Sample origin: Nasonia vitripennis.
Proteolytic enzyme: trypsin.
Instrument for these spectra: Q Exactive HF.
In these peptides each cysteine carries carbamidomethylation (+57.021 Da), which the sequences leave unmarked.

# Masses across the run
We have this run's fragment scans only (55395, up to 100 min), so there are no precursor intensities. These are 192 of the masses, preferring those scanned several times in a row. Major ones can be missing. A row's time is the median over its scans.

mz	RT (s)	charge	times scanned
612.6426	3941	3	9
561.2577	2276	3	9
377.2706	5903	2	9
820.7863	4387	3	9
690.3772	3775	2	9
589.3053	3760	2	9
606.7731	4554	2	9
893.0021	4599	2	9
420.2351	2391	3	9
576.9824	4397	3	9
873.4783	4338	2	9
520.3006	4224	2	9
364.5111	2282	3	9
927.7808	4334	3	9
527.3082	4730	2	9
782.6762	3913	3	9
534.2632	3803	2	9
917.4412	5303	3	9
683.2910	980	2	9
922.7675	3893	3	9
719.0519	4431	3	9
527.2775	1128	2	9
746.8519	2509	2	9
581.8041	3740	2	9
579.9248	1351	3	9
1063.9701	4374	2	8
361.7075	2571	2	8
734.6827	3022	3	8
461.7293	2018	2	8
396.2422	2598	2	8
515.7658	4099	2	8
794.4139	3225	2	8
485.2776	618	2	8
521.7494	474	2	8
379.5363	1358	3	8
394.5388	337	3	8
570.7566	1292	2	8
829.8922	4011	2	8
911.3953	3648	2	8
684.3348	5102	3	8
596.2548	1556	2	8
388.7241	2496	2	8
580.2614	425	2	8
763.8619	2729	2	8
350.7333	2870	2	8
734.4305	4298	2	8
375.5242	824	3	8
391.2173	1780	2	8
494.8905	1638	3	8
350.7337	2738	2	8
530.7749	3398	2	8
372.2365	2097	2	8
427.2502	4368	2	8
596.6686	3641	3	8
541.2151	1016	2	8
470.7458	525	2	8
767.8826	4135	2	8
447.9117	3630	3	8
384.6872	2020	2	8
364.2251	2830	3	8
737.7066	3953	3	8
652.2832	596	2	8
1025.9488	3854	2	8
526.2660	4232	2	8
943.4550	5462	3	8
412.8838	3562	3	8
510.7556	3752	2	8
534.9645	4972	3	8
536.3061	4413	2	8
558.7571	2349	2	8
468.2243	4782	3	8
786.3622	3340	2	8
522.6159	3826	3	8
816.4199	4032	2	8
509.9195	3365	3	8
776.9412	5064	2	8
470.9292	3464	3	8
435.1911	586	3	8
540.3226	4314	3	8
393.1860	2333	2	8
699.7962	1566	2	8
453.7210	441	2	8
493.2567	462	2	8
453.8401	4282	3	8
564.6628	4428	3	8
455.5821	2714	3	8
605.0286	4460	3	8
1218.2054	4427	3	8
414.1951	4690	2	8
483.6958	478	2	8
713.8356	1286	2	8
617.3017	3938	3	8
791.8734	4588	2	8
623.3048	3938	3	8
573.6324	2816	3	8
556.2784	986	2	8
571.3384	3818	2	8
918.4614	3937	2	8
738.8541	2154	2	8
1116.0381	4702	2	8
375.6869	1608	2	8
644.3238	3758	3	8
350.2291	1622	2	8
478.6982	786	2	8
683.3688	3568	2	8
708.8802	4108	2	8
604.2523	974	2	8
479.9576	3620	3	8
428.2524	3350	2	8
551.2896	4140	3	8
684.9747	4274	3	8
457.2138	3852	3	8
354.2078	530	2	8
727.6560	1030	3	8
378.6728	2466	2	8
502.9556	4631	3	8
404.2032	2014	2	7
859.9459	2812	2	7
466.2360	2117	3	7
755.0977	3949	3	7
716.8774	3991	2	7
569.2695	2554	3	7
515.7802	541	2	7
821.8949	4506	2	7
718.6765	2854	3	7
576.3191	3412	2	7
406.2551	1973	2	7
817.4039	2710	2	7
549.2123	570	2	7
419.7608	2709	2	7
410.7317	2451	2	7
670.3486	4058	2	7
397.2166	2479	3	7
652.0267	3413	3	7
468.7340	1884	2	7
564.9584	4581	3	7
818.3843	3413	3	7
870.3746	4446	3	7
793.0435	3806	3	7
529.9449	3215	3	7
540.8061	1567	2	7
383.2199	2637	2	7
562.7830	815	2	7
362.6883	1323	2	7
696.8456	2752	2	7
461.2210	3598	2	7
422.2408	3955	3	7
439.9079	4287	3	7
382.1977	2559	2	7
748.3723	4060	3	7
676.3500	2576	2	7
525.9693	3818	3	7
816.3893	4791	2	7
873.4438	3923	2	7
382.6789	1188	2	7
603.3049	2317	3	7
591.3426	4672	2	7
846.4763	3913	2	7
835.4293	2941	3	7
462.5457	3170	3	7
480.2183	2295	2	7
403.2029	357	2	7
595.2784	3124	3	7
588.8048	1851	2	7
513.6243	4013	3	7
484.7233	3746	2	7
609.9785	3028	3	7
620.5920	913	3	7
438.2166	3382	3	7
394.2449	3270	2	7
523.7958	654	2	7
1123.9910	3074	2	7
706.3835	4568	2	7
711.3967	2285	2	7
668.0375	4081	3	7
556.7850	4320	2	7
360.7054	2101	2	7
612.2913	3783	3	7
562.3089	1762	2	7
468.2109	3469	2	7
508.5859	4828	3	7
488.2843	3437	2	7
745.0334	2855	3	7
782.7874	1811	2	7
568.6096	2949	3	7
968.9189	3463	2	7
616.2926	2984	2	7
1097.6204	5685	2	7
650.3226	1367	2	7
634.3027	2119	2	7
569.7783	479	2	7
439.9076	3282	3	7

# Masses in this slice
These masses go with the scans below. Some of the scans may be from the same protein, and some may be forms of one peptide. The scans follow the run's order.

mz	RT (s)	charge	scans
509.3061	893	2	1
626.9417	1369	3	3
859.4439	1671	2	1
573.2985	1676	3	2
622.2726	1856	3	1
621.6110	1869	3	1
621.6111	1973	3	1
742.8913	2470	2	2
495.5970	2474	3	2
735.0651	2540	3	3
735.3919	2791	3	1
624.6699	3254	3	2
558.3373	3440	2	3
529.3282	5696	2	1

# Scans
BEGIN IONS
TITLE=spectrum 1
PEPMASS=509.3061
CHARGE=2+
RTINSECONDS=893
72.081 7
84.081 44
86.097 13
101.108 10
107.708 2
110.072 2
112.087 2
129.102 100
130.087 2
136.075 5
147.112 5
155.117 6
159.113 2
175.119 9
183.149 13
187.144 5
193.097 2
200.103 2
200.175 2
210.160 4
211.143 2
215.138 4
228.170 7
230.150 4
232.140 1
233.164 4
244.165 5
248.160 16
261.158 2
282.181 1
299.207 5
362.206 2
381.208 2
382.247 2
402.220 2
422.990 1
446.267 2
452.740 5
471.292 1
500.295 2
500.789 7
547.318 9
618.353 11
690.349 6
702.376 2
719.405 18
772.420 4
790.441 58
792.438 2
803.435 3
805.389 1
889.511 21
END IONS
Fragment assignments: 72.081 (imm. V), 84.081 (imm. K-17), 86.097 (imm. L/I), 101.108 (a1), 112.087 (imm. R-17), 175.119 (y1), 187.144 (internal TL-28), 200.175 (a2), 210.160 (b2-18), 211.143 (b2-17), 215.138 (internal TL), 228.170 (b2), 232.140 (y2), 282.181 (b3-17), 299.207 (b3), 382.247 (b4-18), 446.267 (y4), 471.292 (b5), 500.295 (precursor-18^2+), 500.789 (precursor-17^2+), 547.318 (y5), 618.353 (y6), 702.376 (y7-17), 719.405 (y7), 790.441 (y8), 889.511 (y9)
Candidate peptides:
- KVATATTLGR, 0.99
Source protein: Cystathionine beta-synthase (100115316, A0A7M7GAW2)

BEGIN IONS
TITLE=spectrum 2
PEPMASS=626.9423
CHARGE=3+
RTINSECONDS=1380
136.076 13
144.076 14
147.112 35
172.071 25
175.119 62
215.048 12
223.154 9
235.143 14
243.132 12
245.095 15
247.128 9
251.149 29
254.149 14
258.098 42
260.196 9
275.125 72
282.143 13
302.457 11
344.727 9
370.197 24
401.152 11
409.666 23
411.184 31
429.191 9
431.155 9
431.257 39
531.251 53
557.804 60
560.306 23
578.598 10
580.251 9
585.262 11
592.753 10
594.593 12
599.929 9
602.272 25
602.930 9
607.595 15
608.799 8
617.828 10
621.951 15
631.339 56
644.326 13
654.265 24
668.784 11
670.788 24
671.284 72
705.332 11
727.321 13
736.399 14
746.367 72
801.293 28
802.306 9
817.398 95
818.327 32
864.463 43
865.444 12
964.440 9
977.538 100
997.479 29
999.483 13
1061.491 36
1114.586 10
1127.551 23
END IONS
Fragment assignments: 144.076 (a2), 147.112 (y1), 172.071 (b2), 245.095 (internal M[+15.9949]P), 260.196 (y2), 401.152 (b7-17^2+), 409.666 (b7^2+), 431.155 (internal PM[+15.9949]AD), 431.257 (y4), 531.251 (y10^2+), 560.306 (y5), 631.339 (y6), 654.265 (b6-17), 671.284 (b6), 746.367 (y7), 801.293 (b7-17), 817.398 (y8), 818.327 (b7), 964.440 (y9), 1061.491 (y10)
Candidate peptides:
- NGSFHQM[+15.9949]PM[+15.9949]ADAEGNIK, 0.99
Source protein: Cystathionine beta-synthase (100115316, A0A7M7GAW2)

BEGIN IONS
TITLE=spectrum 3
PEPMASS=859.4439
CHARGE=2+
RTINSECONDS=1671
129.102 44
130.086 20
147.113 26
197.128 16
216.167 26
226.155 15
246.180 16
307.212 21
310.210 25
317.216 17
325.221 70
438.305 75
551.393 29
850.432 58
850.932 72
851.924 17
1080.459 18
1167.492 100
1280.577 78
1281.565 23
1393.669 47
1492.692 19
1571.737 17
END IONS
Fragment assignments: 129.102 (y1-18), 130.086 (y1-17), 147.113 (y1), 197.128 (internal PV), 226.155 (b2), 246.180 (y2), 307.212 (b3-18), 310.210 (internal PVI), 317.216 (y3), 325.221 (b3), 438.305 (b4), 551.393 (b5), 850.432 (precursor-18^2+), 850.932 (precursor-17^2+), 1080.459 (y10), 1167.492 (y11), 1280.577 (y12), 1393.669 (y13)
Candidate peptides:
- KPVILSNGSTCDEAVK, 0.99
Source protein: Cystathionine beta-synthase (100115316, A0A7M7GAW2)

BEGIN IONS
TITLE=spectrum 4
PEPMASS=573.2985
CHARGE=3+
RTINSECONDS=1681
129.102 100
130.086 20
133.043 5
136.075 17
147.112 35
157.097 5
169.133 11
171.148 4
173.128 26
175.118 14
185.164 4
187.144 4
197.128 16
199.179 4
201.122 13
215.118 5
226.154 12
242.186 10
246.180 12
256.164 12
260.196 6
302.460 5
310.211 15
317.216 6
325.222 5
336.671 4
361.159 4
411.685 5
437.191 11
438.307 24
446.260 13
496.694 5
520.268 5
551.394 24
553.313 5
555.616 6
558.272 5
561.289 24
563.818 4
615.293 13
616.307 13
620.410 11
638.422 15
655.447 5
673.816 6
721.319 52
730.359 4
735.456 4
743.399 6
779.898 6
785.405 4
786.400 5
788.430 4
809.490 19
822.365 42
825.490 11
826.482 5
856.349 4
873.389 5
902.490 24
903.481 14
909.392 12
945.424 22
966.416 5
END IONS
The same neutral mass as scan 3, in a different charge state and at about the same time. Shared peaks include that scan's b2, b3, b4, b5, y1, y2 and y3.
Fragment assignments: 129.102 (y1-18), 130.086 (y1-17), 133.043 (imm. C(cam)), 147.112 (y1), 169.133 (internal PV-28), 173.128 (internal LS-28), 197.128 (internal PV), 201.122 (internal LS), 215.118 (y4-17^2+), 226.154 (b2), 246.180 (y2), 310.211 (internal PVI), 317.216 (y3), 325.222 (b3), 361.159 (y6^2+), 411.685 (y7^2+), 438.307 (b4), 446.260 (y4), 551.394 (b5), 561.289 (y5), 620.410 (b6-18), 638.422 (b6), 721.319 (y6), 786.400 (b15^2+), 809.490 (b8), 822.365 (y7), 909.392 (y8), 966.416 (y9)
Candidate peptides:
- KPVILSNGSTCDEAVK, 0.99
Source protein: Cystathionine beta-synthase (100115316, A0A7M7GAW2)

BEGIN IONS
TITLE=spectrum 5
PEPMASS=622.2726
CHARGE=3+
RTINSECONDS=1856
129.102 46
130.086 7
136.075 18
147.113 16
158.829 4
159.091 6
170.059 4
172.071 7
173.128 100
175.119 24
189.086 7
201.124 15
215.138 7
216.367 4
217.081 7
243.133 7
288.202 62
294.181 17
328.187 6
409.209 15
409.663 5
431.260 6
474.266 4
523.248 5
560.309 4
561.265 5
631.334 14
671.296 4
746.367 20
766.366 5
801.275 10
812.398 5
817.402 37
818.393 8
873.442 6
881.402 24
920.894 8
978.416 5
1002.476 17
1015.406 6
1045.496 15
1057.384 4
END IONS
Fragment assignments: 129.102 (y1-18), 130.086 (y1-17), 147.113 (y1), 409.209 (y8^2+), 431.260 (y4), 523.248 (y10^2+), 631.334 (y6), 746.367 (y7), 817.402 (y8), 1045.496 (y10)
Candidate peptides:
- N[+0.9840]GSFHQM[+15.9949]PMADAEGNIK selected as M+1, 0.40
- NGSFHQM[+15.9949]PMADAEGNIK selected as M+2, 0.35
- NGSFHQ[+0.9840]M[+15.9949]PMADAEGNIK selected as M+1, 0.15
Source protein: Cystathionine beta-synthase (100115316, A0A7M7GAW2)

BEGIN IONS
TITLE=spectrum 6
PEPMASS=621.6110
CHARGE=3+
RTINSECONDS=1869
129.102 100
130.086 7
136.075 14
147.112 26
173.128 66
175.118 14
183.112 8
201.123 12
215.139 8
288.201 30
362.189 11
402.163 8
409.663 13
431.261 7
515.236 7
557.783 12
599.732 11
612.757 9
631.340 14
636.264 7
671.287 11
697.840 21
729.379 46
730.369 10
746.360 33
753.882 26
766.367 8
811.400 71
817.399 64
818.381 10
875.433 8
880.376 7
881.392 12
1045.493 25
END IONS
Compared with scan 2, this peptide measures about 15.99 Da lighter. Recurring here: that scan's b6, b7^2+, y1, y4, y6, y7 and y8. Shifted by that mass: that scan's y10 to 1045.493.
Fragment assignments: 129.102 (y1-18), 130.086 (y1-17), 147.112 (y1), 409.663 (b7^2+), 431.261 (y4), 631.340 (y6), 671.287 (b6), 746.360 (y7), 817.399 (y8), 1045.493 (y10)
Candidate peptides:
- NGSFHQM[+15.9949]PMADAEGNIK, 0.90
Source protein: Cystathionine beta-synthase (100115316, A0A7M7GAW2)

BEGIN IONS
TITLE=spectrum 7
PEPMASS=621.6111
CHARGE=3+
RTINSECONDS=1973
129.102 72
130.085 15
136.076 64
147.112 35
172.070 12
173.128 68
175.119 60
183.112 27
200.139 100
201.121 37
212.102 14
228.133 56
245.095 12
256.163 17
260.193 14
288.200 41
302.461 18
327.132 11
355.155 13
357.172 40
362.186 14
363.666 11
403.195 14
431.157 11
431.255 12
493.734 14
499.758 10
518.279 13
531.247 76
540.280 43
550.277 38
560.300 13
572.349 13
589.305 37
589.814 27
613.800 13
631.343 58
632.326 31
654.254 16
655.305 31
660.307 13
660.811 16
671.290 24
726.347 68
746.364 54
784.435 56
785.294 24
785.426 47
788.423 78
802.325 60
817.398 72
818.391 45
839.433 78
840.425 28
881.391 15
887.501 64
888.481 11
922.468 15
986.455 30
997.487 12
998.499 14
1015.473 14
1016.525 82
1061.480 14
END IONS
Same precursor as scan 6, but 2 min later. A modification may sit on another residue here, which would move the fragments between the two sites. Shared peaks include scan 6's b6, y1, y4, y6, y7 and y8.
Fragment assignments: 129.102 (y1-18), 130.085 (y1-17), 147.112 (y1), 172.070 (b2), 260.193 (y2), 431.157 (internal PM[+15.9949]AD), 431.255 (y4), 531.247 (y10^2+), 560.300 (y5), 631.343 (y6), 654.254 (b6-17), 671.290 (b6), 746.364 (y7), 785.294 (b7-17), 802.325 (b7), 817.398 (y8), 997.487 (y10-64), 1061.480 (y10)
Candidate peptides:
- NGSFHQMPM[+15.9949]ADAEGNIK, 0.99
Source protein: Cystathionine beta-synthase (100115316, A0A7M7GAW2)

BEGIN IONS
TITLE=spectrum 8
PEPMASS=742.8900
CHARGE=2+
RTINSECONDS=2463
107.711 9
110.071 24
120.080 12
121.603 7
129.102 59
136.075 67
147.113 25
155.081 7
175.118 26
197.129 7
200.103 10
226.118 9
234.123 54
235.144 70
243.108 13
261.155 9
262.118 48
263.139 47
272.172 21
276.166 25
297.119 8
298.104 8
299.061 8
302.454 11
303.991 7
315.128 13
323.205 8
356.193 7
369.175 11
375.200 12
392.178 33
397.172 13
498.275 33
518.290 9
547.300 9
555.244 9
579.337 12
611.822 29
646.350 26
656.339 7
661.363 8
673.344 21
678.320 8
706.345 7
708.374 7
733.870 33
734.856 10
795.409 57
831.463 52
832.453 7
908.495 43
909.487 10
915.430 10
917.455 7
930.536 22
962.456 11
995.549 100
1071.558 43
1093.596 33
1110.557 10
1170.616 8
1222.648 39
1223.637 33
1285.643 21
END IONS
Fragment assignments: 120.080 (imm. F), 129.102 (y1-18), 147.113 (y1), 234.123 (a2), 261.155 (y2), 262.118 (b2), 323.205 (internal PPK), 375.200 (b3), 498.275 (y9^2+), 673.344 (y6), 795.409 (b7-17), 909.487 (b8), 995.549 (y9), 1110.557 (y10)
Candidate peptides:
- NFLDPPKPVESNK, 0.99
Source protein: Cystathionine beta-synthase (100115316, A0A7M7GAW2)
Probably mixed in: QADVYISEGLHPR [z=2] - 175.118 (y1), 200.103 (b2), 272.172 (y2), 315.128 (b3), 579.337 (y5), 708.374 (y6), 908.495 (y8), 1071.558 (y9), 1170.616 (y10), 1285.643 (y11)

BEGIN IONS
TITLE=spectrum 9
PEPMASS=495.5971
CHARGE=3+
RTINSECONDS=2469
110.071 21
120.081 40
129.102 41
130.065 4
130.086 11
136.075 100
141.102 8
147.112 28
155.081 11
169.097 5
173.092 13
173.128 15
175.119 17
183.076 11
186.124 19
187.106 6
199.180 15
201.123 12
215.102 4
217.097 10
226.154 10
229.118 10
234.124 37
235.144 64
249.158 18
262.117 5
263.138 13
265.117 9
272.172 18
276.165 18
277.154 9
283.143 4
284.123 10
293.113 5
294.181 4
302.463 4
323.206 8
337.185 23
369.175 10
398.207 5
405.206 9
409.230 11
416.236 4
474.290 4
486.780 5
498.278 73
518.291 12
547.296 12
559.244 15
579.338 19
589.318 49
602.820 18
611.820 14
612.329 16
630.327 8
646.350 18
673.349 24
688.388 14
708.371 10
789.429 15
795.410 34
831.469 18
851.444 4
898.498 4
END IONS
Same neutral mass as scan 8, in a different charge state and at about the same time. Shared peaks include that scan's b2, y1, y6 and y9^2+.
Fragment assignments: 120.081 (imm. F), 129.102 (y1-18), 130.086 (y1-17), 147.112 (y1), 234.124 (a2), 262.117 (b2), 323.206 (internal PPK), 398.207 (b7-17^2+), 498.278 (y9^2+), 612.329 (y11^2+), 673.349 (y6), 795.410 (b7-17), 898.498 (y8)
Candidate peptides:
- NFLDPPKPVESNK, 0.90
Source protein: Cystathionine beta-synthase (100115316, A0A7M7GAW2)

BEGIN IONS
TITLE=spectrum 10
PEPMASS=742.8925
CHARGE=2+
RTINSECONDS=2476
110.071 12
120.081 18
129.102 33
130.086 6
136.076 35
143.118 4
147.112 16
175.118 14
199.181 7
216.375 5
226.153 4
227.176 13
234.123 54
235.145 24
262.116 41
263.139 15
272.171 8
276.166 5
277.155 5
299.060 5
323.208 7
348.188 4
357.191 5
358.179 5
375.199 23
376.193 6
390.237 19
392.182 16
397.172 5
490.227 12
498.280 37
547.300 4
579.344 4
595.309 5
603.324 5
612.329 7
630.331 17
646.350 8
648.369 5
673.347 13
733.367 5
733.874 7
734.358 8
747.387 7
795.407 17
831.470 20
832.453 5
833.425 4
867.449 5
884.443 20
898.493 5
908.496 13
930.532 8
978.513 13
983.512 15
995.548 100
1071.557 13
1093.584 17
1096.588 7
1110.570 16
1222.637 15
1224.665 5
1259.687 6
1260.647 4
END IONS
The same neutral mass as scan 9, in a different charge state and at about the same time. The peaks in common include scan 9's b2, y1, y6, y8, y9^2+ and y11^2+.
Fragment assignments: 120.081 (imm. F), 129.102 (y1-18), 130.086 (y1-17), 147.112 (y1), 226.153 (internal PK), 234.123 (a2), 262.116 (b2), 323.208 (internal PPK), 348.188 (y3), 357.191 (b3-18), 358.179 (b3-17), 375.199 (b3), 490.227 (b4), 498.280 (y9^2+), 603.324 (y11-18^2+), 612.329 (y11^2+), 648.369 (internal PPKPVE), 673.347 (y6), 733.874 (precursor-18^2+), 795.407 (b7-17), 898.493 (y8), 978.513 (y9-17), 995.548 (y9), 1110.570 (y10)
Candidate peptides:
- NFLDPPKPVESNK, 0.99
Source protein: Cystathionine beta-synthase (100115316, A0A7M7GAW2)

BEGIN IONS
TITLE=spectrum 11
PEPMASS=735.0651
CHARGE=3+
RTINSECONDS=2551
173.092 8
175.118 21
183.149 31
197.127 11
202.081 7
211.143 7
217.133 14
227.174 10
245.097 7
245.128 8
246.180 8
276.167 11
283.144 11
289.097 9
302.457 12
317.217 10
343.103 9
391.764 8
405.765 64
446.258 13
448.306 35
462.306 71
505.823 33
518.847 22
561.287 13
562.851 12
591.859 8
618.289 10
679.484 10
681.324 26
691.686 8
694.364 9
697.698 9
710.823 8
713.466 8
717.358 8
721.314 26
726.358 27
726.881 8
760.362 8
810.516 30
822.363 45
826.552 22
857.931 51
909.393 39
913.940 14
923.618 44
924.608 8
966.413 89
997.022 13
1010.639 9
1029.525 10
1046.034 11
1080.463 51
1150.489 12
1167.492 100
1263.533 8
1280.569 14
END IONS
Against scan 4, this peptide measures about 485.30 Da heavier. The peaks in common include scan 4's y2, y3, y4, y5, y6, y7, y8 and y9. Shifted by that mass: scan 4's b3 to 810.516 (b7 here).
Fragment assignments: 183.149 (a2), 197.127 (internal PV), 202.081 (internal SN), 211.143 (b2), 217.133 (internal PF-28), 227.174 (internal IL), 245.128 (internal PF), 246.180 (y2), 276.167 (internal FK), 317.217 (y3), 405.765 (b7^2+), 446.258 (y4), 462.306 (b8^2+), 518.847 (b9^2+), 561.287 (y5), 721.314 (y6), 810.516 (b7), 822.363 (y7), 909.393 (y8), 966.413 (y9), 997.022 (y18^2+), 1080.463 (y10), 1167.492 (y11), 1263.533 (y12-17), 1280.569 (y12)
Candidate peptides:
- IPFKKPVILSNGSTCDEAVK, 0.99
Source protein: Cystathionine beta-synthase (100115316, A0A7M7GAW2)

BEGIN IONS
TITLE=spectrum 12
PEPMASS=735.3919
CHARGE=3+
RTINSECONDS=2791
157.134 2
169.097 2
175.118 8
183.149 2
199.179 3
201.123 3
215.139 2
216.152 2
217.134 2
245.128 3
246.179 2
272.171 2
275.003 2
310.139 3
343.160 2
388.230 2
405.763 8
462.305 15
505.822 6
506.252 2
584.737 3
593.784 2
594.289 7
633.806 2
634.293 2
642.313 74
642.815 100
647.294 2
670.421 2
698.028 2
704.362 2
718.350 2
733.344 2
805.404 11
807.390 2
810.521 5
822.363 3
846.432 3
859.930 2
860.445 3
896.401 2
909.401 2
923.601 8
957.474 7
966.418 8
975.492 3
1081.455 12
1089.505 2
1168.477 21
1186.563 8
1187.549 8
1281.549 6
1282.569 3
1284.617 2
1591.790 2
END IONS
Relative to scan 11, this peptide measures about 0.98 Da heavier. Shared peaks include that scan's b7, b7^2+, b8^2+, y2, y7, y8 and y9. Shifted by that mass: scan 11's y10 to 1081.455, y11 to 1168.477, y12 to 1281.549.
Fragment assignments: 183.149 (a2), 246.179 (y2), 405.763 (b7^2+), 462.305 (b8^2+), 584.737 (y11^2+), 810.521 (b7), 822.363 (y7), 859.930 (y16^2+), 909.401 (y8), 923.601 (b8), 966.418 (y9), 1081.455 (y10), 1168.477 (y11), 1281.549 (y12)
Candidate peptides:
- IPFKKPVILSN[+0.9840]GSTCDEAVK, 0.90
Source protein: Cystathionine beta-synthase (100115316, A0A7M7GAW2)

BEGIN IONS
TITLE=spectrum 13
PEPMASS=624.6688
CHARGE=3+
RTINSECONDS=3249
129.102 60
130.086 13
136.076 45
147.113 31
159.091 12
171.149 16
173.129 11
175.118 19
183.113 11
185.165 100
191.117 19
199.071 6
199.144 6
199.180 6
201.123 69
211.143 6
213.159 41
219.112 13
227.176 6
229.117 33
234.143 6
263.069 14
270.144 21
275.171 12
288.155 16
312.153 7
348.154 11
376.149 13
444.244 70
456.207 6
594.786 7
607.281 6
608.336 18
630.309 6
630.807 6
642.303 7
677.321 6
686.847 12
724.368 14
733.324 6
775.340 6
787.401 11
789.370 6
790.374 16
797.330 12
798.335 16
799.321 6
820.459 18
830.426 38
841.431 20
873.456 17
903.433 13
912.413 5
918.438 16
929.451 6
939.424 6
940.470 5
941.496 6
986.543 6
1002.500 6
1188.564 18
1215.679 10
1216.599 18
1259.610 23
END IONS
Fragment assignments: 129.102 (y1-18), 130.086 (y1-17), 147.113 (y1), 185.165 (a2), 213.159 (b2), 270.144 (internal LSS-18), 288.155 (internal LSS), 444.244 (y4), 594.786 (y11^2+), 630.309 (y12^2+), 630.807 (y12^2+ isotope), 686.847 (y13^2+), 775.340 (y7), 830.426 (y16^2+), 903.433 (y8), 1002.500 (y9), 1188.564 (y11), 1259.610 (y12)
Candidate peptides:
- VLSSLIAGEVKESDPAEK, 0.99
Source protein: Cystathionine beta-synthase (100115316, A0A7M7GAW2)

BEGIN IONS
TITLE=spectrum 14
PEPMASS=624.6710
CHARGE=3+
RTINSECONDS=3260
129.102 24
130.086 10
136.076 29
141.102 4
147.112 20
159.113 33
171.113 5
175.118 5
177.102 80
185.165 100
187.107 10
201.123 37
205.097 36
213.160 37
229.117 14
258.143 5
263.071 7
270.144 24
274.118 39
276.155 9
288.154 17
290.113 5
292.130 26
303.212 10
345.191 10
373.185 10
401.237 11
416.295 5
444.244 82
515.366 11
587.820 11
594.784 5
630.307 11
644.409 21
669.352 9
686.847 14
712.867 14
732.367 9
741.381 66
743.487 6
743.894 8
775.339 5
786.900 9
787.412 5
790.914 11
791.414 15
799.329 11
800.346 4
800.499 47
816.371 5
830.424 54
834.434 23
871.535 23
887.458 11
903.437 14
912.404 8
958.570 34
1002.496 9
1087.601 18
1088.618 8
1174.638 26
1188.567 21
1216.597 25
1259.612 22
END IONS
Same precursor as scan 13 and at about the same time. Recurring here: that scan's y8, y9, y11, y11^2+, y12, y12^2+, y13^2+ and y16^2+.
Fragment assignments: 129.102 (y1-18), 130.086 (y1-17), 147.112 (y1), 185.165 (a2), 213.160 (b2), 258.143 (y2-18), 270.144 (internal LSS-18), 276.155 (y2), 288.154 (internal LSS), 401.237 (internal LSSL), 444.244 (y4), 594.784 (y11^2+), 630.307 (y12^2+), 686.847 (y13^2+), 775.339 (y7), 786.900 (y15^2+), 830.424 (y16^2+), 903.437 (y8), 1002.496 (y9), 1188.567 (y11), 1259.612 (y12)
Candidate peptides:
- VLSSLIAGEVKESDPAEK, 0.99
Source protein: Cystathionine beta-synthase (100115316, A0A7M7GAW2)

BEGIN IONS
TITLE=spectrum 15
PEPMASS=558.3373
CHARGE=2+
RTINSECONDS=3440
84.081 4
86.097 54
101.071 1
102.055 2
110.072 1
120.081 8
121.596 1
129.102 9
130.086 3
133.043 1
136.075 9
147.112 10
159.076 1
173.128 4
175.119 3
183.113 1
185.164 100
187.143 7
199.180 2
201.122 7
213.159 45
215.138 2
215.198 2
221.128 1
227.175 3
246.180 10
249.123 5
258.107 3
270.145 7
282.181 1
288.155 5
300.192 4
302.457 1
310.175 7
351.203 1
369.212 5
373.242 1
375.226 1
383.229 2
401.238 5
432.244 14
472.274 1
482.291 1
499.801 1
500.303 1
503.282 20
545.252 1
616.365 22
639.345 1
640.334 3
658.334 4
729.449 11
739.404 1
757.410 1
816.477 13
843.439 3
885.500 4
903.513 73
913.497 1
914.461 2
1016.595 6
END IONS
Against scan 13, the neutral mass is about 756.32 Da lighter. Recurring here: scan 13's b2 and y1. Shifted by that mass: scan 13's y9 to 246.180 (y2 here), y11 to 432.244 (y4 here), y12 to 503.282 (y5 here).
Fragment assignments: 84.081 (imm. K-17), 86.097 (imm. L/I), 102.055 (imm. E), 129.102 (y1-18), 130.086 (y1-17), 147.112 (y1), 173.128 (internal LS-28), 183.113 (internal LS-18), 185.164 (a2), 199.180 (internal LI-28), 201.122 (internal LS), 213.159 (b2), 227.175 (internal LI), 246.180 (y2), 258.107 (internal AGE), 270.145 (internal LSS-18), 282.181 (b3-18), 288.155 (internal LSS), 300.192 (b3), 369.212 (b4-18), 375.226 (y3), 401.238 (internal LSSL), 432.244 (y4), 482.291 (b5-18), 499.801 (y10-18^2+), 500.303 (b5), 503.282 (y5), 616.365 (y6), 729.449 (y7), 816.477 (y8), 885.500 (y9-18), 903.513 (y9), 1016.595 (y10)
Candidate peptides:
- VLSSLIAGEVK, 0.99
Source protein: Cystathionine beta-synthase (100115316, A0A7M7GAW2)

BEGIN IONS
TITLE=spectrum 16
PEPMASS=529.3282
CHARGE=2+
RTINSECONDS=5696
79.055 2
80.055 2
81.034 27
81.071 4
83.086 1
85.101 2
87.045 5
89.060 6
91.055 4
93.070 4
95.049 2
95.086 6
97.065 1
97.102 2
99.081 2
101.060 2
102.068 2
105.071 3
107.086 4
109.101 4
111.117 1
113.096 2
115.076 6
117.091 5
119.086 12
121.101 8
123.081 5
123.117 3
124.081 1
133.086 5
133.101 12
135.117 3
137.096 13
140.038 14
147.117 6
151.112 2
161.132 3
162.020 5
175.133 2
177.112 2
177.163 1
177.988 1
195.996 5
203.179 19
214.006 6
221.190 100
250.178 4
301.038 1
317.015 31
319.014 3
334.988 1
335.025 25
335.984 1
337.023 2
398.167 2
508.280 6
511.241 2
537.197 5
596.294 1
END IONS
Fragment assignments: no ion series assigned
Candidate peptides: not identified

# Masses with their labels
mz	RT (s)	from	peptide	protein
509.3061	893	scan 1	KVATATTLGR	Cystathionine beta-synthase (A0A7M7GAW2)
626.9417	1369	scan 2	NGSFHQM[+15.9949]PM[+15.9949]ADAEGNIK	Cystathionine beta-synthase (A0A7M7GAW2)
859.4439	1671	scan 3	KPVILSNGSTCDEAVK	Cystathionine beta-synthase (A0A7M7GAW2)
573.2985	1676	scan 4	KPVILSNGSTCDEAVK	Cystathionine beta-synthase (A0A7M7GAW2)
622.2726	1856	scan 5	N[+0.9840]GSFHQM[+15.9949]PMADAEGNIK selected as M+1 (uncertain)	Cystathionine beta-synthase (A0A7M7GAW2)
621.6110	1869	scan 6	NGSFHQM[+15.9949]PMADAEGNIK	Cystathionine beta-synthase (A0A7M7GAW2)
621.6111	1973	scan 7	NGSFHQMPM[+15.9949]ADAEGNIK	Cystathionine beta-synthase (A0A7M7GAW2)
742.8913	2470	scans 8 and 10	NFLDPPKPVESNK	Cystathionine beta-synthase (A0A7M7GAW2)
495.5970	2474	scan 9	NFLDPPKPVESNK	Cystathionine beta-synthase (A0A7M7GAW2)
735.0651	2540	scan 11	IPFKKPVILSNGSTCDEAVK	Cystathionine beta-synthase (A0A7M7GAW2)
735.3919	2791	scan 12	IPFKKPVILSN[+0.9840]GSTCDEAVK	Cystathionine beta-synthase (A0A7M7GAW2)
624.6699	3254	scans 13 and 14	VLSSLIAGEVKESDPAEK	Cystathionine beta-synthase (A0A7M7GAW2)
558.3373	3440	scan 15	VLSSLIAGEVK	Cystathionine beta-synthase (A0A7M7GAW2)
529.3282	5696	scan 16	unknown	-

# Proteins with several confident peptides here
- Scans 1, 2, 3, 4, 5, 6, 7, 8, 9, 10, 11, 12, 13, 14 and 15: 7 peptides of Cystathionine beta-synthase (100115316, A0A7M7GAW2). These scans cover residues 356-368, 378-397, 401-417, 425-442 and 450-459 of its 499 residues.